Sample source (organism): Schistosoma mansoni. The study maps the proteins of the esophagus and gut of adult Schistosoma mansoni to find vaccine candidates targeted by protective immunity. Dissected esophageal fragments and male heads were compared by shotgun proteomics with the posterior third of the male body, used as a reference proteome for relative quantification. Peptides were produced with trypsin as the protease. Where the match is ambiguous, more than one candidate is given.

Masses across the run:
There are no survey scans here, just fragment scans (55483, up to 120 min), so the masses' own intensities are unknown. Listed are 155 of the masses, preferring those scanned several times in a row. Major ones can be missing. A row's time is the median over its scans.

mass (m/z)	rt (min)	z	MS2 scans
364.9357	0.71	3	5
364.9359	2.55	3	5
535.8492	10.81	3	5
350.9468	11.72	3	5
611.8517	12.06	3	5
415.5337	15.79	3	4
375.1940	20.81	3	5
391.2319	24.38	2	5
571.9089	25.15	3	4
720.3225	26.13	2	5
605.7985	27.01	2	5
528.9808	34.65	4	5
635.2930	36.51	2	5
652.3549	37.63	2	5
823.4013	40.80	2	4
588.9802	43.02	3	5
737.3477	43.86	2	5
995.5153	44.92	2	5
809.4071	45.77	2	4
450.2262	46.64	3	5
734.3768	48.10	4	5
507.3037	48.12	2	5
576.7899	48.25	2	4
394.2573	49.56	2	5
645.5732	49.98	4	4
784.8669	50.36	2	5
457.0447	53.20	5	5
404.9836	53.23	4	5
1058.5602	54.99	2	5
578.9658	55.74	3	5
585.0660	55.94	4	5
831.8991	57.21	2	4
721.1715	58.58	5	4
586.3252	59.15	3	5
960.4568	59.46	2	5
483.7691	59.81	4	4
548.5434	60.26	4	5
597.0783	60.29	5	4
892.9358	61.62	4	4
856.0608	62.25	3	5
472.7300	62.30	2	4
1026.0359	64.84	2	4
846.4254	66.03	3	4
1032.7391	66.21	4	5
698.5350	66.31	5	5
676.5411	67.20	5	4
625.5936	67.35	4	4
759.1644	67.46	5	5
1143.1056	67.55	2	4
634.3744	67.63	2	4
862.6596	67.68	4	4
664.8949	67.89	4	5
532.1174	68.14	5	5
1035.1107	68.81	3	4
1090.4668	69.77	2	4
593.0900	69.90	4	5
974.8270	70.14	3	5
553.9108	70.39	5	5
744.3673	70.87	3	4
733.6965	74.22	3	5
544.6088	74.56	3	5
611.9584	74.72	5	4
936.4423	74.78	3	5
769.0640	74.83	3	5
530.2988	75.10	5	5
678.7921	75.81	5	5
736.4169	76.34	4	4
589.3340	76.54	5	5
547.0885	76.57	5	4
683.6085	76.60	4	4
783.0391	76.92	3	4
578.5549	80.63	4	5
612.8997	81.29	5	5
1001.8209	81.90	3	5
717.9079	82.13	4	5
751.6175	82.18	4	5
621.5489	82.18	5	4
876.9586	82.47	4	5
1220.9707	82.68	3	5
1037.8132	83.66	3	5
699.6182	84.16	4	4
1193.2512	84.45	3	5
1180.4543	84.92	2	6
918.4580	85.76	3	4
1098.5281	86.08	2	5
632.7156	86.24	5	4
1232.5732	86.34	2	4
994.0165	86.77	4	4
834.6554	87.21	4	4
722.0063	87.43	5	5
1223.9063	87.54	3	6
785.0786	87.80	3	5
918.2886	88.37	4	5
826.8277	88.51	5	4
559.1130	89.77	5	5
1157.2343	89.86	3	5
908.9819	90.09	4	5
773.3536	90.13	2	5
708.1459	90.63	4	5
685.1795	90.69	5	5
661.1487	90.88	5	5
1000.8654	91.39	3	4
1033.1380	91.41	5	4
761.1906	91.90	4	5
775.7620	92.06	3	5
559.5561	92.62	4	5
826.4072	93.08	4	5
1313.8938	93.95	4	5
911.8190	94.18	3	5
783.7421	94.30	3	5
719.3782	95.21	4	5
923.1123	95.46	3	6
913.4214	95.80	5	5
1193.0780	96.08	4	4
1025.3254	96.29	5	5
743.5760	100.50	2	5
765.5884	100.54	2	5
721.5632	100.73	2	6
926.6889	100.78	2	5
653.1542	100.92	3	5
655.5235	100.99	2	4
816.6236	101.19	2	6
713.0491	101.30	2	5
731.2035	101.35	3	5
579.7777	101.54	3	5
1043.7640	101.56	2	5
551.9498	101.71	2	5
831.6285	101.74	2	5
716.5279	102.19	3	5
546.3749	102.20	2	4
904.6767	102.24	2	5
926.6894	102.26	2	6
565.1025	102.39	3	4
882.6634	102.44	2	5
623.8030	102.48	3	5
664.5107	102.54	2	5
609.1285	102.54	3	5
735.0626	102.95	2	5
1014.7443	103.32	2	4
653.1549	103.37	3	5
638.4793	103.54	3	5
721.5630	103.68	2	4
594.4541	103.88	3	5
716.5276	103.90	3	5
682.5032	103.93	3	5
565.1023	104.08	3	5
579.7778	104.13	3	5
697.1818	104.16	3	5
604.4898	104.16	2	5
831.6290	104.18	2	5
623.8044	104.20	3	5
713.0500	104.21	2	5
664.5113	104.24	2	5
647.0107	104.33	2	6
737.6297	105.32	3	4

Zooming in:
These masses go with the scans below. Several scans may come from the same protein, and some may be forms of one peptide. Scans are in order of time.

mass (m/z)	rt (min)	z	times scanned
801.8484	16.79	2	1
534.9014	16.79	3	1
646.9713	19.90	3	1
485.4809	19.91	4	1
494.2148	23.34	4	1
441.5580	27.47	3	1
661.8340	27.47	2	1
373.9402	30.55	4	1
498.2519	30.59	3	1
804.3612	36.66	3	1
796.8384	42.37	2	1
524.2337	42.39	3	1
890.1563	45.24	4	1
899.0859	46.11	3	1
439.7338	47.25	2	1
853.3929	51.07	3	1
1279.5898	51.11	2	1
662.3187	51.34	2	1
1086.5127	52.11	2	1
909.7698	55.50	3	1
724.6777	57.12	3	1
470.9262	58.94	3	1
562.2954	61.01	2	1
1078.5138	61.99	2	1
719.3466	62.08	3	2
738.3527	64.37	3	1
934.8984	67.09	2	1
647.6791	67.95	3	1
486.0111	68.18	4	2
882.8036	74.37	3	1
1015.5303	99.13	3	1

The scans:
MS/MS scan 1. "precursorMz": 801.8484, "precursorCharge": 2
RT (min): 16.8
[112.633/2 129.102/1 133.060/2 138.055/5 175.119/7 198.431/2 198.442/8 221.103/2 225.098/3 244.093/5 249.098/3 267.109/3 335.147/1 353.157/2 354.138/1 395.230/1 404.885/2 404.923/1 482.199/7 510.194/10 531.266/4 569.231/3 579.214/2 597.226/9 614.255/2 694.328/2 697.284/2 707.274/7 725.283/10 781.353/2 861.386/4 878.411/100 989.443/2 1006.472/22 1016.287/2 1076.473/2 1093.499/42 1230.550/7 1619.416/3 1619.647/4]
Marked peaks:
175.119,y1
531.266,y4
694.328,y5
781.353,y6
878.411,y7
1006.472,y8
1093.499,y9
1230.550,y10
244.093,b2
510.194,b4
597.226,b5
725.283,b6
861.386,y7-NH3
989.443,y8-NH3
1076.473,y9-NH3
579.214,b5-H2O
707.274,b6-H2O
354.138,b6-H2O++
482.199,a4
569.231,a5
697.284,a6
225.098,int. HS
249.098,int. EH-H2O
267.109,int. EH
335.147,int. HSQ-H2O
353.157,int. HSQ
First choice: DQEHSQPSYNNQR - high
From: RRM domain-containing protein (c6969_g1_i1, A0A146MGA5)

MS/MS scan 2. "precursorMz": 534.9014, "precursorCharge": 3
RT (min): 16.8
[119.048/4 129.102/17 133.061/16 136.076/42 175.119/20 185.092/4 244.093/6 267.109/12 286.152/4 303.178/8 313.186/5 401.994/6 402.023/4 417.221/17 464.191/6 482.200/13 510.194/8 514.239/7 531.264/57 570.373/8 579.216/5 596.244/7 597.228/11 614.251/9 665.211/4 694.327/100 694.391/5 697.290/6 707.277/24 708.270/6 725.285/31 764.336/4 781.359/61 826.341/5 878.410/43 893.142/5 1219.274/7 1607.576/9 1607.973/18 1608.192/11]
The same neutral mass as scan 1, at another charge and at about the same time. The peaks in common include scan 1's b4, b5, b6, y1, y4, y5, y6 and y7.
Marked peaks:
175.119,y1
303.178,y2
417.221,y3
531.264,y4
694.327,y5
781.359,y6
878.410,y7
244.093,b2
510.194,b4
597.228,b5
725.285,b6
286.152,y2-NH3
514.239,y4-NH3
764.336,y6-NH3
579.216,b5-H2O
707.277,b6-H2O
482.200,a4
697.290,a6
185.092,int. PS
267.109,int. EH
136.076,imm Y
First choice: DQEHSQPSYNNQR - high
From: RRM domain-containing protein (c6969_g1_i1, A0A146MGA5)

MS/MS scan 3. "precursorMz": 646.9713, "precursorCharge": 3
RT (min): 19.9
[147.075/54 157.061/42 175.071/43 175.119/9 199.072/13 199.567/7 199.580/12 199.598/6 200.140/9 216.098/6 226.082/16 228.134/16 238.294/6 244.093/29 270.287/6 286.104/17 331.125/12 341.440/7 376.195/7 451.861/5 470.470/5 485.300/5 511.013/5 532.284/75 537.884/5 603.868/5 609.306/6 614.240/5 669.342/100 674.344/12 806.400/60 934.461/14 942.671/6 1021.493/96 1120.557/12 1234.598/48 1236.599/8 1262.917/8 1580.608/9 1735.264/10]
Marked peaks:
175.119,y1
376.195,y3
532.284,y5
669.342,y6
806.400,y7
934.461,y8
1021.493,y9
1120.557,y10
1234.598,y11
674.344,y12++
175.071,b2
157.061,b2-H2O
244.093,b3-H2O
331.125,b4-H2O
147.075,a2
200.140,int. NL-CO
216.098,int. SQ
228.134,int. NL
First choice: SSSSENLNVSQHHGVNSR - high
From: RRM domain-containing protein (c6969_g1_i1, A0A146MGA5)

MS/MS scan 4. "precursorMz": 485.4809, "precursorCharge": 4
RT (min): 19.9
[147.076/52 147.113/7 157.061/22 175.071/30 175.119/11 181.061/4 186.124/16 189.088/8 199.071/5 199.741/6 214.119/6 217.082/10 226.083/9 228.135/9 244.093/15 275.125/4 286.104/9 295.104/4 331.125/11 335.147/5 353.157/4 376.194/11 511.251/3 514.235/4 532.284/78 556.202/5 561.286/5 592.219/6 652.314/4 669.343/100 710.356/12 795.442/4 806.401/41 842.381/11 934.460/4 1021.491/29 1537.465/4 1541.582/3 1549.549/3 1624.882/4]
Same neutral mass as scan 3, in a different charge state and at about the same time. The peaks in common include that scan's b2, y1, y3, y5, y6, y7, y8 and y9.
Marked peaks:
175.119,y1
376.194,y3
532.284,y5
669.343,y6
806.401,y7
934.460,y8
1021.491,y9
511.251,y9++
175.071,b2
592.219,b6
652.314,y6-NH3
157.061,b2-H2O
244.093,b3-H2O
331.125,b4-H2O
147.076,a2
186.124,int. NV-CO
189.088,int. SE-CO
199.071,int. SE-H2O
214.119,int. NV
217.082,int. SE
228.135,int. NL
275.125,int. HH
335.147,int. SQH-H2O
353.157,int. SQH
First choice: SSSSENLNVSQHHGVNSR - high
From: RRM domain-containing protein (c6969_g1_i1, A0A146MGA5)

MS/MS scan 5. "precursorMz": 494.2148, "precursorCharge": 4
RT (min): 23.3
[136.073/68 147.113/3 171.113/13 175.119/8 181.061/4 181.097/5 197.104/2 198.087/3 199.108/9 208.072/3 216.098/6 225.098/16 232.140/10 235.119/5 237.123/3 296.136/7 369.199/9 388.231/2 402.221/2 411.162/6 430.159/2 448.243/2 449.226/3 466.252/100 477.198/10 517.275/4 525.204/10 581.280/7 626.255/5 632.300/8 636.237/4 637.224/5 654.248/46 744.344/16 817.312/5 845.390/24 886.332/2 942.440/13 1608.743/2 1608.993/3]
Marked peaks:
175.119,y1
232.140,y2
369.199,y3
466.252,y4
581.280,y5
744.344,y6
845.390,y7
942.440,y8
225.098,b2
296.136,b3
411.162,b4
525.204,b5
654.248,b6
817.312,b7
448.243,y4-H2O
449.226,y4-NH3
636.237,b6-H2O
637.224,b6-NH3
886.332,b8-H2O
197.104,a2
626.255,a6
171.113,int. PT-CO
181.097,int. PT-H2O
198.087,int. SQ-H2O
199.108,int. PT
216.098,int. SQ
235.119,int. PH
430.159,int. ADNE
477.198,int. PTYD
First choice: SHADNEYSQPTYDPHGR - high
From: RRM domain-containing protein (c6969_g1_i1, A0A146MGA5)

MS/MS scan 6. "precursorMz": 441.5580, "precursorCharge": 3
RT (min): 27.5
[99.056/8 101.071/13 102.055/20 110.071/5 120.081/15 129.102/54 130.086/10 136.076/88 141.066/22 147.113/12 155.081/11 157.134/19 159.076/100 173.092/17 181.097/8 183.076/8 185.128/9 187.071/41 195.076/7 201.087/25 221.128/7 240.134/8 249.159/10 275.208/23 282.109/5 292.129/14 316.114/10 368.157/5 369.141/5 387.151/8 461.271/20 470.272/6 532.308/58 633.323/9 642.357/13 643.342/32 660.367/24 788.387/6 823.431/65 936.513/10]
Marked peaks:
147.113,y1
275.208,y2
461.271,y4
532.308,y5
660.367,y6
823.431,y7
936.513,y8
187.071,b2
316.114,b3
387.151,b4
129.102,y1-H2O
130.086,y1-NH3
642.357,y6-H2O
643.342,y6-NH3
369.141,b4-H2O
159.076,a2
157.134,int. AL-CO
173.092,int. AE-CO
183.076,int. AE-H2O
185.128,int. AL
201.087,int. AE
292.129,int. YQ
101.071,imm Q
102.055,imm E
136.076,imm Y
First choice: DAEALYQAGEKK - high
From: Annexin (G4VI62)

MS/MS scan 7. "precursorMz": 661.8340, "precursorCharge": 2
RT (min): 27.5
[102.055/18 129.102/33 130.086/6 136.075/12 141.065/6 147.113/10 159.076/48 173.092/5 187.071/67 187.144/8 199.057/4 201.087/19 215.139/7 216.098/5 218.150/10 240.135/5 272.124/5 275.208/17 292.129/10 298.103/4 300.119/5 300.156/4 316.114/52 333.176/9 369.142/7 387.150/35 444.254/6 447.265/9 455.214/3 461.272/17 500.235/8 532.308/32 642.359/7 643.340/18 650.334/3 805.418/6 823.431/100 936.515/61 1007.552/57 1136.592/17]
Same neutral mass as scan 6, at another charge and at about the same time. Shared peaks include that scan's b3, b4, y1, y2, y4, y5, y7 and y8.
Marked peaks:
147.113,y1
275.208,y2
461.272,y4
532.308,y5
823.431,y7
936.515,y8
1007.552,y9
1136.592,y10
187.071,b2
316.114,b3
387.150,b4
500.235,b5
129.102,y1-H2O
130.086,y1-NH3
642.359,y6-H2O
643.340,y6-NH3
805.418,y7-H2O
298.103,b3-H2O
369.142,b4-H2O
159.076,a2
173.092,int. AE-CO
201.087,int. AE
272.124,int. AEA
292.129,int. YQ
102.055,imm E
136.075,imm Y
First choice: DAEALYQAGEKK - high
From: Annexin (G4VI62)

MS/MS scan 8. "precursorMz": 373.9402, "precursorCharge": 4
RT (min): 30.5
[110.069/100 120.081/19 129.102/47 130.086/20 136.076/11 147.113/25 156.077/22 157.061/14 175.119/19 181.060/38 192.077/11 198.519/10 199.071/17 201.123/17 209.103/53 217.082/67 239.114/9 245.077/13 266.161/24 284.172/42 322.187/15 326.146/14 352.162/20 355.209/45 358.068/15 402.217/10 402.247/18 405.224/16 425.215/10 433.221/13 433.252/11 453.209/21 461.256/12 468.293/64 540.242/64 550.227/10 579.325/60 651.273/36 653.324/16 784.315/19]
Marked peaks:
147.113,y1
284.172,y2
355.209,y3
468.293,y4
245.077,b2
784.315,b7
129.102,y1-H2O
130.086,y1-NH3
266.161,y2-H2O
579.325,y5-NH3
651.273,b6-H2O
217.082,a2
209.103,int. AH
239.114,int. TH
322.187,int. LAH
326.146,int. STH
352.162,int. HVD
425.215,int. STHV
453.209,int. THVD
110.069,imm H
First choice: DESTHVDLQLAHK - high
From: Annexin (G4VI62)

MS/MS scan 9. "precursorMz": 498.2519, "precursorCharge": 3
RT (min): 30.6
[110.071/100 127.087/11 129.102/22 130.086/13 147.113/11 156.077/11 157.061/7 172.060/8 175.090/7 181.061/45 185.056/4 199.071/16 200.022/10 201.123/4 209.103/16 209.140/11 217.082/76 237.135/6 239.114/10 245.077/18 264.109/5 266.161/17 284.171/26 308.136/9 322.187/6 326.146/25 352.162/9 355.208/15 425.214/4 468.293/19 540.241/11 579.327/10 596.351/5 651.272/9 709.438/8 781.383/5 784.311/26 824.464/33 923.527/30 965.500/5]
Same neutral mass as scan 8, in a different charge state and at about the same time. Shared peaks include scan 8's b2, b7, y1, y2, y3 and y4.
Marked peaks:
147.113,y1
284.171,y2
355.208,y3
468.293,y4
596.351,y5
709.438,y6
824.464,y7
923.527,y8
245.077,b2
784.311,b7
129.102,y1-H2O
130.086,y1-NH3
266.161,y2-H2O
579.327,y5-NH3
651.272,b6-H2O
217.082,a2
209.103,int. AH
209.140,int. HV-CO
237.135,int. HV
239.114,int. TH
308.136,int. STH-H2O
322.187,int. LAH
326.146,int. STH
352.162,int. HVD
425.214,int. STHV
110.071,imm H
First choice: DESTHVDLQLAHK - high
From: Annexin (G4VI62)

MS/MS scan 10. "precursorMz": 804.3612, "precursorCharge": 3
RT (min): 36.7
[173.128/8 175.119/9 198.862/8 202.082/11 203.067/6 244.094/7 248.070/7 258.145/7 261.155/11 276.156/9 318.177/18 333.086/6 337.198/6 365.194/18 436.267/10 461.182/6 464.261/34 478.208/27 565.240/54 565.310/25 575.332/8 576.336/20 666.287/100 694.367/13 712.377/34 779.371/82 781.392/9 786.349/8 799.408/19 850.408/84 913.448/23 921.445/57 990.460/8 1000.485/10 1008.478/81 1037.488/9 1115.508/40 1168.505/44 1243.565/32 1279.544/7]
Marked peaks:
261.155,y2
318.177,y3
478.208,y4
565.240,y5
666.287,y6
779.371,y7
850.408,y8
921.445,y9
1008.478,y10
1168.505,y11
365.194,b4
464.261,b5
565.310,b6
712.377,b7
799.408,b8
913.448,b9
1000.485,b10
1115.508,b11
1243.565,b12
461.182,y4-NH3
990.460,y10-H2O
1279.544,y12-NH3
694.367,b7-H2O
781.392,b8-H2O
337.198,a4
436.267,a5
202.082,int. SN
203.067,int. SD
244.094,int. DQ
248.070,int. C[+57.0215]S
First choice: GVAHVTFSNSDQC[+57.0215]SAALTSC[+57.0215]GNK - high
From: RRM domain-containing protein (c6969_g1_i1, A0A146MGA5)

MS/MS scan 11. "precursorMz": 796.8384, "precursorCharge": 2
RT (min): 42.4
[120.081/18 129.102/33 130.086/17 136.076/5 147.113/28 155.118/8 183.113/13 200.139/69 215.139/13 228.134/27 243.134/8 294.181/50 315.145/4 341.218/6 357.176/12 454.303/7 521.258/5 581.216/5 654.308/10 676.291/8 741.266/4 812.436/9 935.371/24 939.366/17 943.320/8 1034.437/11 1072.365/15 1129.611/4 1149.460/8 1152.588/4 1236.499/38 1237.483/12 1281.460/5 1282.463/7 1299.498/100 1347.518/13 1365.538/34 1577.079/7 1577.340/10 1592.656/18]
Marked peaks:
147.113,y1
294.181,y2
654.308,y6
935.371,y9
1034.437,y10
1149.460,y11
1236.499,y12
1365.538,y13
228.134,b2
357.176,b3
939.366,b9
1299.498,b13
129.102,y1-H2O
130.086,y1-NH3
1347.518,y13-H2O
1282.463,b13-NH3
200.139,a2
1592.656,precursor
215.139,int. LE-CO
243.134,int. LE
120.081,imm F
First choice: NLESDVSGDTSGDFK and a sodium ion in place of a proton (+21.982 Da), position not fixed by the fragments - fairly high
From: Annexin (G4VI62)

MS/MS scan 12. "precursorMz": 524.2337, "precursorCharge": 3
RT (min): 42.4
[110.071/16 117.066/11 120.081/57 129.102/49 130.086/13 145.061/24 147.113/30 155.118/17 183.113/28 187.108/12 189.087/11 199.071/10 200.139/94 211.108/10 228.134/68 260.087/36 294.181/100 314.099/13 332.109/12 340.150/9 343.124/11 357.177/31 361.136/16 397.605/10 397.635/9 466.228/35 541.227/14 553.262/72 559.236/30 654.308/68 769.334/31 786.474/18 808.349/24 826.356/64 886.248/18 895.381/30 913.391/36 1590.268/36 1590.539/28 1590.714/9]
Against scan 11, the neutral mass is about 21.98 Da lighter. The peaks in common include scan 11's b2, b3, y1, y2 and y6. Moved by the same mass: that scan's y9 to 913.391.
Marked peaks:
147.113,y1
294.181,y2
466.228,y4
553.262,y5
654.308,y6
769.334,y7
826.356,y8
913.391,y9
228.134,b2
357.177,b3
559.236,b5
129.102,y1-H2O
130.086,y1-NH3
808.349,y8-H2O
895.381,y9-H2O
211.108,b2-NH3
340.150,b3-NH3
541.227,b5-H2O
200.139,a2
117.066,int. SG-CO
145.061,int. SG
187.108,int. VS
189.087,int. TS
260.087,int. SGD
314.099,int. ESD-H2O
332.109,int. ESD
361.136,int. SGDT
120.081,imm F
First choice: NLESDVSGDTSGDFK - high
From: Annexin (G4VI62)

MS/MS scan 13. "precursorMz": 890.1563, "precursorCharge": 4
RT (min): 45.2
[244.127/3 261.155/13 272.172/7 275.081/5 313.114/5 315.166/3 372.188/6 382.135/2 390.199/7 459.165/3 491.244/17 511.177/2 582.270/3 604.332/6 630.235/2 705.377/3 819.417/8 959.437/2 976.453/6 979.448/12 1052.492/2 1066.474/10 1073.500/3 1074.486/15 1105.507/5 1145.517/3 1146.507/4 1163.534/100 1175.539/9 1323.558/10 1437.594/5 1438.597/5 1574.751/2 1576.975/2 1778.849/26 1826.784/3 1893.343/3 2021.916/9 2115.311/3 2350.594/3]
Marked peaks:
261.155,y2
390.199,y3
491.244,y4
604.332,y5
705.377,y6
819.417,y7
979.448,y8
1066.474,y9
1163.534,y10
582.270,y10++
1323.558,y11
1437.594,y12
976.453,b9
1105.507,b10
2021.916,b18
244.127,y2-NH3
372.188,y3-H2O
1145.517,y10-H2O
1146.507,y10-NH3
313.114,b3-H2O
630.235,b6-H2O
959.437,b9-NH3
1052.492,b19-NH3++
275.081,int. NC[+57.0215]
315.166,int. SLN
459.165,int. NC[+57.0215]PS
1438.597,y12 iso1
First choice: ESNSETSKIEKDEVMSLNVNC[+57.0215]PSC[+57.0215]NTLTENK - fairly high
From: Putative zinc finger protein (A0A3Q0KMC4)

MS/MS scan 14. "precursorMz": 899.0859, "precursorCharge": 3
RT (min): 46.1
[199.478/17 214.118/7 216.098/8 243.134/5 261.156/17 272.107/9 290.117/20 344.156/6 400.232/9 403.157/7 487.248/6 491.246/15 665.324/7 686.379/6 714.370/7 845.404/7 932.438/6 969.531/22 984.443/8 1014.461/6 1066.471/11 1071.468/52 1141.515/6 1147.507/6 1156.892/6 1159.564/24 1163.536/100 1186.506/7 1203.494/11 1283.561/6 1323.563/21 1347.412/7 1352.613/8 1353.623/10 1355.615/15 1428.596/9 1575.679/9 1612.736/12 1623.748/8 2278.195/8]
Compared with scan 13, the neutral mass is about 862.36 Da lighter. Shared peaks include that scan's y2, y4, y10 and y11. Moved by the same mass: scan 13's b18 to 1159.564 (b10 here).
Marked peaks:
261.156,y2
491.246,y4
1163.536,y10
1323.563,y11
243.134,b2
714.370,b6
845.404,b7
932.438,b8
1159.564,b10
1612.736,b14-NH3
214.118,int. NV
216.098,int. NT
First choice: IEKDEVMSLNVNC[+57.0215]PSC[+57.0215]NTLTENK - fairly high
From: Putative zinc finger protein (A0A3Q0KMC4)

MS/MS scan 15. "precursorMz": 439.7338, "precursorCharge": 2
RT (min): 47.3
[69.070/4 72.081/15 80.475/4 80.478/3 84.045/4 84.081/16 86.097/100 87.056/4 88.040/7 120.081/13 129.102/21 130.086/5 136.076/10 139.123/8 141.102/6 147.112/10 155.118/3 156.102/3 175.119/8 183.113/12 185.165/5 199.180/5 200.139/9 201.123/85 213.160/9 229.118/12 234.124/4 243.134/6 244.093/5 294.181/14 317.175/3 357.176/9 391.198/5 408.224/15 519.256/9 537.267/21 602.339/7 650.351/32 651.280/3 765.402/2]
Marked peaks:
147.112,y1
294.181,y2
408.224,y3
537.267,y4
650.351,y5
229.118,b2
129.102,y1-H2O
130.086,y1-NH3
391.198,y3-NH3
519.256,y4-H2O
88.040,a1
201.123,a2
243.134,int. IE
244.093,int. EN
357.176,int. IEN
84.045,imm E-H2O
84.081,imm K-NH3
86.097,imm L/I
87.056,imm N
120.081,imm F
First choice: DLIENFK - high
From: Annexin (G4VI62)

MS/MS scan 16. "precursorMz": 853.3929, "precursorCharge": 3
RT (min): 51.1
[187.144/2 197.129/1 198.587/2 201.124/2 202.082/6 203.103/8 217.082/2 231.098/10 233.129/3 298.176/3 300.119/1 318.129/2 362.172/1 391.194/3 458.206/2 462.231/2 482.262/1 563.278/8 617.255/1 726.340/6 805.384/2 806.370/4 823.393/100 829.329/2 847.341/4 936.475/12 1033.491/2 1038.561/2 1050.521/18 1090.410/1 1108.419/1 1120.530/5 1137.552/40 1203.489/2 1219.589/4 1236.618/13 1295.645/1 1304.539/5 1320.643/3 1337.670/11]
Marked peaks:
391.194,y3
462.231,y4
563.278,y5
726.340,y6
823.393,y7
936.475,y8
1050.521,y9
1137.552,y10
1236.618,y11
1337.670,y12
231.098,b2
318.129,b3
847.341,b9
1108.419,b11
805.384,y7-H2O
806.370,y7-NH3
1033.491,y9-NH3
1120.530,y10-NH3
1219.589,y11-NH3
1320.643,y12-NH3
300.119,b3-H2O
829.329,b9-H2O
1090.410,b11-H2O
1203.489,b12-H2O
1304.539,b13-H2O
203.103,a2
201.124,int. TV
202.082,int. SN
217.082,int. ES
362.172,int. PYT
First choice: TESEGSANAC[+57.0215]TLTVSNLPYTASER - high
From: RRM domain-containing protein (c6969_g1_i1, A0A146MGA5)

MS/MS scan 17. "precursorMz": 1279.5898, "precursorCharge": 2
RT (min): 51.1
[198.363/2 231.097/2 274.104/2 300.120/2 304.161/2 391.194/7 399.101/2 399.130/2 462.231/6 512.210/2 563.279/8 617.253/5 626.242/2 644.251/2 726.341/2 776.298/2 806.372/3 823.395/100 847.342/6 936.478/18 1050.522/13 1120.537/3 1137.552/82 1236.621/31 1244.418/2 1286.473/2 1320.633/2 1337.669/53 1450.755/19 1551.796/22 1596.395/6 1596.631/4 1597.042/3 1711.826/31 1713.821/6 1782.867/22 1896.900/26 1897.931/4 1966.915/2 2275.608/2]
The same neutral mass as scan 16, at another charge and at about the same time. Shared peaks include that scan's y5, y6, y7, y8, y9, y10, y11 and y12.
Marked peaks:
304.161,y2
391.194,y3
462.231,y4
563.279,y5
726.341,y6
823.395,y7
936.478,y8
1050.522,y9
1137.552,y10
1236.621,y11
1337.669,y12
1450.755,y13
1551.796,y14
1711.826,y15
1782.867,y16
1896.900,y17
231.097,b2
776.298,b8
847.342,b9
806.372,y7-NH3
1320.633,y12-NH3
300.120,b3-H2O
644.251,b7-H2O
274.104,int. SEG
First choice: TESEGSANAC[+57.0215]TLTVSNLPYTASER - high
From: RRM domain-containing protein (c6969_g1_i1, A0A146MGA5)

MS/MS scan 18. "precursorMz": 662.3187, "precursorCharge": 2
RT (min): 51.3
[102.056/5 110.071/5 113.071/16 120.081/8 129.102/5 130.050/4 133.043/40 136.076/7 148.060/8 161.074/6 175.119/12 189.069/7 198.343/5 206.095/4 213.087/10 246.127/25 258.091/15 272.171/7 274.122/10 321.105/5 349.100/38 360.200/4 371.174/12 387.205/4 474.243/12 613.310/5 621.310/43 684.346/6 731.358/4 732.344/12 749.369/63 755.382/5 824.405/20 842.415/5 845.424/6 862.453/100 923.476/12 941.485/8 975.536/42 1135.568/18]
Marked peaks:
175.119,y1
360.200,y3
474.243,y4
621.310,y5
749.369,y6
862.453,y7
975.536,y8
1135.568,y9
189.069,b2
349.100,b3
732.344,y6-NH3
845.424,y7-NH3
161.074,a2
321.105,a3
246.127,int. C[+57.0215]I-CO
274.122,int. C[+57.0215]I
387.205,int. C[+57.0215]IL
120.081,imm F
133.043,imm C(cam)
First choice: GMC[+57.0215]ILQFNNAR - high
From: RRM domain-containing protein (c6969_g1_i1, A0A146MGA5)
Apparently also in the isolation window: IHAQYAASVLAGQSNPDIE [z=3] - y1 148.060, b5 613.310, b6 684.346, b7 755.382, b8 842.415, b9 941.485

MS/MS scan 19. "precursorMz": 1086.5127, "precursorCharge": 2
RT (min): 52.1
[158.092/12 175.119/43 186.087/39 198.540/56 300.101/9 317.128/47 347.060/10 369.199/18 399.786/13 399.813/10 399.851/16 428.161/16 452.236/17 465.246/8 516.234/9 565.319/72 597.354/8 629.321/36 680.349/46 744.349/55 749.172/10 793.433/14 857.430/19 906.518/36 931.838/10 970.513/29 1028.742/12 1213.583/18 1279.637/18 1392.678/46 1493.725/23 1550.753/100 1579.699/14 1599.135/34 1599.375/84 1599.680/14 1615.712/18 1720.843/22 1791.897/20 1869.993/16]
Marked peaks:
175.119,y1
369.199,y3
516.234,y4
629.321,y5
744.349,y6
857.430,y7
970.513,y8
186.087,b2
317.128,b3
452.236,y4-CH4SO
565.319,y5-CH4SO
680.349,y6-CH4SO
793.433,y7-CH4SO
906.518,y8-CH4SO
1392.678,y12-CH4SO
1493.725,y13-CH4SO
1550.753,y14-CH4SO
1791.897,y17-CH4SO
300.101,b3-NH3
428.161,b5-NH3
158.092,a2
First choice: NAMAGLGTNEQDLIDIM[+15.9949]GHR - high
From: Annexin (G4VI62)

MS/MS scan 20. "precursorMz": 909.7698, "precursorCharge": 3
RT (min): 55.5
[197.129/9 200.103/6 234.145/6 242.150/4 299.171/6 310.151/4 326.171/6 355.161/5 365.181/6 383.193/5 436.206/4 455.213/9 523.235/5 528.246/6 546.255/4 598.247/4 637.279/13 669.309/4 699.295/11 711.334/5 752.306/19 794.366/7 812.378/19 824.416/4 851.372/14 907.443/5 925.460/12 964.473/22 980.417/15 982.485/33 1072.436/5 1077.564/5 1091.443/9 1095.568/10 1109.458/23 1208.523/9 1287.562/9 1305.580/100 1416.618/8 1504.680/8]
Marked peaks:
234.145,y2
436.206,y4
523.235,y5
637.279,y6
752.306,y7
851.372,y8
980.417,y9
1109.458,y10
1208.523,y11
1305.580,y12
1504.680,y14
699.295,b6
812.378,b7
925.460,b8
982.485,b9
1095.568,b10
1091.443,y10-H2O
1287.562,y12-H2O
1416.618,y13-NH3
794.366,b7-H2O
907.443,b8-H2O
964.473,b9-H2O
1077.564,b10-H2O
197.129,int. PV
200.103,int. QA
242.150,int. LQ
299.171,int. GLQ
326.171,int. PVE
355.161,int. PEQ
455.213,int. PVEE
598.247,int. PEQNE
669.309,int. PVEEVD
711.334,int. PEQNEL
First choice: TPEQNELLGLQAQPVEEVDNSSDSK - high
From: Putative zinc finger protein (A0A3Q0KMC4)

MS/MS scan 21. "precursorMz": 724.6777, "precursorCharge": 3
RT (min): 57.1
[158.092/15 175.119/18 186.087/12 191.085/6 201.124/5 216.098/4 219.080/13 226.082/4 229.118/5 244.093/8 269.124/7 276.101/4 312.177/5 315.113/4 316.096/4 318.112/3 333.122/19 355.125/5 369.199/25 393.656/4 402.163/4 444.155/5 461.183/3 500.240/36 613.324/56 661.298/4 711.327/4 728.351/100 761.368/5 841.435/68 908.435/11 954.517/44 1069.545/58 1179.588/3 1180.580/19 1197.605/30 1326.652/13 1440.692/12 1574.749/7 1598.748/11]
Same neutral mass as scan 19, in a different charge state, but 5 min later. A modification may sit on another residue here, which would move the fragments between the two sites. The peaks in common include scan 19's b2, y1 and y3.
Marked peaks:
175.119,y1
312.177,y2
369.199,y3
500.240,y4
613.324,y5
728.351,y6
841.435,y7
954.517,y8
1069.545,y9
1197.605,y10
1326.652,y11
1440.692,y12
1598.748,y14
186.087,b2
333.122,b3
461.183,b5
711.327,y6-NH3
1179.588,y10-H2O
1180.580,y10-NH3
269.124,b3-CH4SO
315.113,b3-H2O
316.096,b3-NH3
444.155,b5-NH3
158.092,a2
191.085,int. AM[+15.9949]-CO
201.124,int. DL-CO
216.098,int. TN
219.080,int. AM[+15.9949]
226.082,int. NE-H2O
229.118,int. DL
244.093,int. NE
276.101,int. M[+15.9949]AG
402.163,int. GTNE
First choice: NAM[+15.9949]AGLGTNEQDLIDIMGHR - high
From: Annexin (G4VI62)

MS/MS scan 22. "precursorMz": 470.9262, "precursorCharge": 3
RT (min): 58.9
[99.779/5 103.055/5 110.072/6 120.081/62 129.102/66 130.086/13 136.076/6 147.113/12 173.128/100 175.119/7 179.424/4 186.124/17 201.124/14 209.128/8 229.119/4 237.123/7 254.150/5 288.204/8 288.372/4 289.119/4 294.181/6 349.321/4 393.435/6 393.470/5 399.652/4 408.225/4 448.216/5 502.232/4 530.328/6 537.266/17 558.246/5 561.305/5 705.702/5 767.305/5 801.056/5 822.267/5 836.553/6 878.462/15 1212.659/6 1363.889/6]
Relative to scan 15, the neutral mass is about 532.30 Da heavier. Shared peaks include scan 15's y1, y2, y3 and y4.
Marked peaks:
147.113,y1
294.181,y2
408.225,y3
537.266,y4
878.462,y7
201.124,b2
129.102,y1-H2O
130.086,y1-NH3
173.128,a2
186.124,int. GK
229.119,int. DL
448.216,int. FGKD
120.081,imm F
First choice: SLFGKDLIENFK - high
From: Annexin (G4VI62)

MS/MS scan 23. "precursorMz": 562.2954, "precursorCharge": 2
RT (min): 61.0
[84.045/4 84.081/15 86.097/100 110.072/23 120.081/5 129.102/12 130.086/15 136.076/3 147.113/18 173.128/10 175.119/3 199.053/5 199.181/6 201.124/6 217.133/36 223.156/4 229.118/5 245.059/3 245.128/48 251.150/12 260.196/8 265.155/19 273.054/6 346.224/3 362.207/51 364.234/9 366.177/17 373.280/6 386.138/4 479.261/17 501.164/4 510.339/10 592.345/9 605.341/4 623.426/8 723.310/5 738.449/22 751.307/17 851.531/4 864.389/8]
Marked peaks:
147.113,y1
260.196,y2
373.280,y3
510.339,y4
623.426,y5
738.449,y6
851.531,y7
273.054,b2
386.138,b3
501.164,b4
751.307,b6
864.389,b7
129.102,y1-H2O
130.086,y1-NH3
245.059,a2
723.310,a6
201.124,int. ID-CO
223.156,int. LH-CO
229.118,int. ID
251.150,int. LH
364.234,int. LHL
366.177,int. DLH
479.261,int. IDLH
84.045,imm E-H2O
84.081,imm K-NH3
86.097,imm L/I
110.072,imm H
First choice: C[+39.9949]EIDLHLIK - medium
From: Annexin (G4VI62), if the peptide is right

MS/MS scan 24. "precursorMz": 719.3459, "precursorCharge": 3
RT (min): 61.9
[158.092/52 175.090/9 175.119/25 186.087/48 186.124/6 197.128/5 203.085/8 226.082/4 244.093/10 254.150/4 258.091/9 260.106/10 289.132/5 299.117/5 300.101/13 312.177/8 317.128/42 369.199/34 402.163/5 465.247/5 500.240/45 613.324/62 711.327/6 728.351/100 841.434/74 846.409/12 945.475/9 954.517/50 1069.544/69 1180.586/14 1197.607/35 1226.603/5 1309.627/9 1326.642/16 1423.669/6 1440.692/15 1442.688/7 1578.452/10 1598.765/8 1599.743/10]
Compared with scan 19, this peptide measures about 15.99 Da lighter. Recurring here: that scan's b2, b3, y1 and y3. Moved by the same mass: scan 19's y4 to 500.240, y5 to 613.324, y6 to 728.351, y7 to 841.434, y8 to 954.517.
Marked peaks:
175.119,y1
312.177,y2
369.199,y3
500.240,y4
613.324,y5
728.351,y6
841.434,y7
954.517,y8
1069.544,y9
1197.607,y10
1326.642,y11
1440.692,y12
1598.765,y14
186.087,b2
317.128,b3
711.327,y6-NH3
1180.586,y10-NH3
1309.627,y11-NH3
1423.669,y12-NH3
299.117,b3-H2O
300.101,b3-NH3
158.092,a2
289.132,a3
175.090,int. AM-CO
203.085,int. AM
226.082,int. NE-H2O
244.093,int. NE
260.106,int. MAG
402.163,int. GTNE
First choice: NAMAGLGTNEQDLIDIMGHR - high
From: Annexin (G4VI62)

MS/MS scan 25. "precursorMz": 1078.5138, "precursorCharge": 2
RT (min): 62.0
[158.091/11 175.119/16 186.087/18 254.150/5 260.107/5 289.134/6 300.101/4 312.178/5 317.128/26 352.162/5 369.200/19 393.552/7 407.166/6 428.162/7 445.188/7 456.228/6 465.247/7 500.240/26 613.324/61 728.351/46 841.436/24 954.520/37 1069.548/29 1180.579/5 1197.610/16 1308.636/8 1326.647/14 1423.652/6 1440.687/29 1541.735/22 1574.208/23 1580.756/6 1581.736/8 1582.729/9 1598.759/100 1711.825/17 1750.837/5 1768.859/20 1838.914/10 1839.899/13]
Same neutral mass as scan 24, in a different charge state and at about the same time. The peaks in common include scan 24's y6, y7, y8, y9, y10, y11, y12 and y14.
Marked peaks:
175.119,y1
312.178,y2
369.200,y3
500.240,y4
613.324,y5
728.351,y6
841.436,y7
954.520,y8
1069.548,y9
1197.610,y10
1326.647,y11
1440.687,y12
1541.735,y13
1598.759,y14
1768.859,y16
1839.899,y17
186.087,b2
317.128,b3
445.188,b5
1180.579,y10-NH3
1308.636,y11-H2O
1423.652,y12-NH3
1580.756,y14-H2O
1581.736,y14-NH3
300.101,b3-NH3
428.162,b5-NH3
158.091,a2
289.134,a3
260.107,int. MAG
1582.729,y14-NH3 iso1
First choice: NAMAGLGTNEQDLIDIMGHR - high
From: Annexin (G4VI62)

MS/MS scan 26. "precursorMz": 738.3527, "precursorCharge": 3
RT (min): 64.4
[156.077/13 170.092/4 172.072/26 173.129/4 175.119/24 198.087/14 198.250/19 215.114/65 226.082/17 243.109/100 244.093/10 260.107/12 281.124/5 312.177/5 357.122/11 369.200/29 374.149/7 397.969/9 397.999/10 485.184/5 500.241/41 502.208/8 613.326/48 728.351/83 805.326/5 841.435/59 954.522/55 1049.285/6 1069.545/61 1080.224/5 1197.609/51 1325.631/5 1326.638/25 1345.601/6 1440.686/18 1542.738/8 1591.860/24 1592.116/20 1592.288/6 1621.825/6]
Against scan 24, this peptide measures about 57.02 Da heavier. Shared peaks include scan 24's y5, y6, y7, y8, y9, y10, y11 and y12. Shifted by that mass: scan 24's b2 to 243.109, b3 to 374.149.
Marked peaks:
175.119,y1
312.177,y2
369.200,y3
500.241,y4
613.326,y5
728.351,y6
841.435,y7
954.522,y8
1069.545,y9
1197.609,y10
1326.638,y11
1440.686,y12
172.072,b1
243.109,b2
374.149,b3
502.208,b5
226.082,b2-NH3
357.122,b3-NH3
485.184,b5-NH3
215.114,a2
244.093,int. NE
260.107,int. MAG
First choice: [+57.0215]-NAMAGLGTNEQDLIDIMGHR - fairly high
From: Annexin (G4VI62)

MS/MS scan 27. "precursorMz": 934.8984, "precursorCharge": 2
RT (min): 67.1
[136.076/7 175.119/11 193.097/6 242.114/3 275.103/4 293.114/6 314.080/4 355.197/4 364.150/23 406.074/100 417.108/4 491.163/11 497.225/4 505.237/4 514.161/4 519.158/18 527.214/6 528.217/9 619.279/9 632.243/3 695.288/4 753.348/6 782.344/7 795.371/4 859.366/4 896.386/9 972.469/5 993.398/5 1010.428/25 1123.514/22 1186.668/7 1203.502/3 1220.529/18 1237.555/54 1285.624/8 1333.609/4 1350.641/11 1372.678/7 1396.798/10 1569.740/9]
Marked peaks: nothing assigned
First choice: unidentified

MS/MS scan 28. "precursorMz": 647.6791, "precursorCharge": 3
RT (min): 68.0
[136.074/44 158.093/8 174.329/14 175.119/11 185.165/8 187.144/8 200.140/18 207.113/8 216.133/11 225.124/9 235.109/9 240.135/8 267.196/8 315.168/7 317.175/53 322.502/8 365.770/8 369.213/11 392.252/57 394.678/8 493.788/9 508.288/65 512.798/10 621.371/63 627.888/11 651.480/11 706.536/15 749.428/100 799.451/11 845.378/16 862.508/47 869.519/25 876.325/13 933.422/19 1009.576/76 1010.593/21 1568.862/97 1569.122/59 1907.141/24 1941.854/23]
Marked peaks:
175.119,y1
508.288,y4
621.371,y5
749.428,y6
862.508,y7
1009.576,y8
158.093,b2++
First choice: KWGTDESKFIQIFVSR - fairly high
From: Annexin (G4VI62)

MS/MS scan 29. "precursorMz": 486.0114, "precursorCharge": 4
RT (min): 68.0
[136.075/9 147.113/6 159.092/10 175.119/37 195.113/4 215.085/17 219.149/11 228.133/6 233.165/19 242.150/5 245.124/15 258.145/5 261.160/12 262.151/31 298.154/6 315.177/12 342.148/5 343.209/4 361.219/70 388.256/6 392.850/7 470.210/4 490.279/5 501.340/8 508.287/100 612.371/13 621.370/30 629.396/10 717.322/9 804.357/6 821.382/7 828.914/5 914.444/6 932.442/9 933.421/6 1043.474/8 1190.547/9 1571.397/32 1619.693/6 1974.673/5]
Same neutral mass as scan 28, at another charge and at about the same time. Recurring here: scan 28's y1, y4 and y5.
Marked peaks:
175.119,y1
262.151,y2
361.219,y3
508.287,y4
621.370,y5
717.322,b6
804.357,b7
932.442,b8
245.124,y2-NH3
343.209,y3-H2O
490.279,y4-H2O
298.154,b2-NH3
914.444,b8-H2O
233.165,int. FI-CO
242.150,int. IQ
261.160,int. FI
159.092,imm W
First choice: KWGTDESKFIQIFVSR - high
From: Annexin (G4VI62)

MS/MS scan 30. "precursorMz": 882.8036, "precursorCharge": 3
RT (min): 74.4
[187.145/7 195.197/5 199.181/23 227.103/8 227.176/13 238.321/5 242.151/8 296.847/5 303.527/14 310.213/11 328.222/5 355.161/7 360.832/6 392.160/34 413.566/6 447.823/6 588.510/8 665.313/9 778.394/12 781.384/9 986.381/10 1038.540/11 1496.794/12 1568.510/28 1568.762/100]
Marked peaks:
665.313,y5
778.394,y6
1038.540,y8
227.176,b2
328.222,b3
310.213,b3-H2O
199.181,a2
355.161,int. PEQ
First choice: IITITGTPEQIQNAQFLLQMC[+57.0215]VK - low
From: Putative heterogeneous nuclear ribonucleoprotein k (G4VAG9), if the peptide is right

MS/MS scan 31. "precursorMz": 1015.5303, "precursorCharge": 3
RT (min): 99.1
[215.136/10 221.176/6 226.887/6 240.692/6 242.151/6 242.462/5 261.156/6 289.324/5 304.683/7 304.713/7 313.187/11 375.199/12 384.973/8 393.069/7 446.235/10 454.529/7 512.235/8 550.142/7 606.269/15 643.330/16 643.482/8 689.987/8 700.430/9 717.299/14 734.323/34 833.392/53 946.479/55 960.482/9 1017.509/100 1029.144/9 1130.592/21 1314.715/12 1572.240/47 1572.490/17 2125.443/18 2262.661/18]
Marked peaks:
261.156,y2
375.199,y3
446.235,y4
606.269,y5
734.323,y6
833.392,y7
946.479,y8
1017.509,y9
1130.592,y10
1314.715,y12
215.136,b2
643.330,b6
717.299,y6-NH3
512.235,b5-H2O
242.151,int. LQ
313.187,int. LQA
First choice: TLEDALKSEMSGNLLQALLAIVQC[+57.0215]ANNK - fairly high
From: Annexin (G4VI62)

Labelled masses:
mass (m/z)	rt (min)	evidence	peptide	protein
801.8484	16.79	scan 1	DQEHSQPSYNNQR	RRM domain-containing protein (A0A146MGA5)
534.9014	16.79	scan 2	DQEHSQPSYNNQR	RRM domain-containing protein (A0A146MGA5)
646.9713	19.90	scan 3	SSSSENLNVSQHHGVNSR	RRM domain-containing protein (A0A146MGA5)
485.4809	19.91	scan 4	SSSSENLNVSQHHGVNSR	RRM domain-containing protein (A0A146MGA5)
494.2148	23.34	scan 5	SHADNEYSQPTYDPHGR	RRM domain-containing protein (A0A146MGA5)
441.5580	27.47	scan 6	DAEALYQAGEKK	Annexin (G4VI62)
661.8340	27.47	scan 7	DAEALYQAGEKK	Annexin (G4VI62)
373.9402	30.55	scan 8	DESTHVDLQLAHK	Annexin (G4VI62)
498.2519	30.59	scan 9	DESTHVDLQLAHK	Annexin (G4VI62)
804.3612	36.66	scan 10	GVAHVTFSNSDQC[+57.0215]SAALTSC[+57.0215]GNK	RRM domain-containing protein (A0A146MGA5)
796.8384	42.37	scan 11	NLESDVSGDTSGDFK with a sodium ion in place of a proton (+21.982 Da); the site is not settled	Annexin (G4VI62)
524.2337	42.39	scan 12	NLESDVSGDTSGDFK	Annexin (G4VI62)
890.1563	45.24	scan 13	ESNSETSKIEKDEVMSLNVNC[+57.0215]PSC[+57.0215]NTLTENK	Putative zinc finger protein (A0A3Q0KMC4)
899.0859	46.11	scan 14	IEKDEVMSLNVNC[+57.0215]PSC[+57.0215]NTLTENK	Putative zinc finger protein (A0A3Q0KMC4)
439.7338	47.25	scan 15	DLIENFK	Annexin (G4VI62)
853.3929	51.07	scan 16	TESEGSANAC[+57.0215]TLTVSNLPYTASER	RRM domain-containing protein (A0A146MGA5)
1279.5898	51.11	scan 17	TESEGSANAC[+57.0215]TLTVSNLPYTASER	RRM domain-containing protein (A0A146MGA5)
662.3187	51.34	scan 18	GMC[+57.0215]ILQFNNAR	RRM domain-containing protein (A0A146MGA5)
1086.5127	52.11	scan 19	NAMAGLGTNEQDLIDIM[+15.9949]GHR	Annexin (G4VI62)
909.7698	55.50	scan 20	TPEQNELLGLQAQPVEEVDNSSDSK	Putative zinc finger protein (A0A3Q0KMC4)
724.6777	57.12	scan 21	NAM[+15.9949]AGLGTNEQDLIDIMGHR	Annexin (G4VI62)
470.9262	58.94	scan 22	SLFGKDLIENFK	Annexin (G4VI62)
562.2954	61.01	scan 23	C[+39.9949]EIDLHLIK (uncertain)	Annexin (G4VI62), if the peptide is right
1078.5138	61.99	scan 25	NAMAGLGTNEQDLIDIMGHR	Annexin (G4VI62)
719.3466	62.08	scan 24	NAMAGLGTNEQDLIDIMGHR	Annexin (G4VI62)
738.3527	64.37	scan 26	[+57.0215]-NAMAGLGTNEQDLIDIMGHR	Annexin (G4VI62)
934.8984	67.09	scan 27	unassigned	-
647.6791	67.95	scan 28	KWGTDESKFIQIFVSR	Annexin (G4VI62)
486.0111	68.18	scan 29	KWGTDESKFIQIFVSR	Annexin (G4VI62)
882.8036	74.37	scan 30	IITITGTPEQIQNAQFLLQMC[+57.0215]VK (uncertain)	Putative heterogeneous nuclear ribonucleoprotein k (G4VAG9), if the peptide is right
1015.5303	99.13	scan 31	TLEDALKSEMSGNLLQALLAIVQC[+57.0215]ANNK	Annexin (G4VI62)

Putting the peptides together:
- Scans 1, 2, 3, 4, 5, 10, 16, 17 and 18: 6 peptides of RRM domain-containing protein (c6969_g1_i1, A0A146MGA5). These scans cover residues 57-67, 97-114, 119-159, 183-205 and 219-231 of its 376 residues.
- Scans 6, 7, 8, 9, 11, 12, 15, 19, 21, 22, 24, 25, 26, 28, 29 and 31: 8 peptides of Annexin (G4VI62). These scans cover residues 37-56, 70-81, 147-161, 173-212 and 231-258 of its 331 residues. Scan 23 may belong here too.
- Scans 13, 14 and 20: 3 peptides of Putative zinc finger protein (A0A3Q0KMC4). These scans cover residues 193-217 and 222-252 of its 442 residues.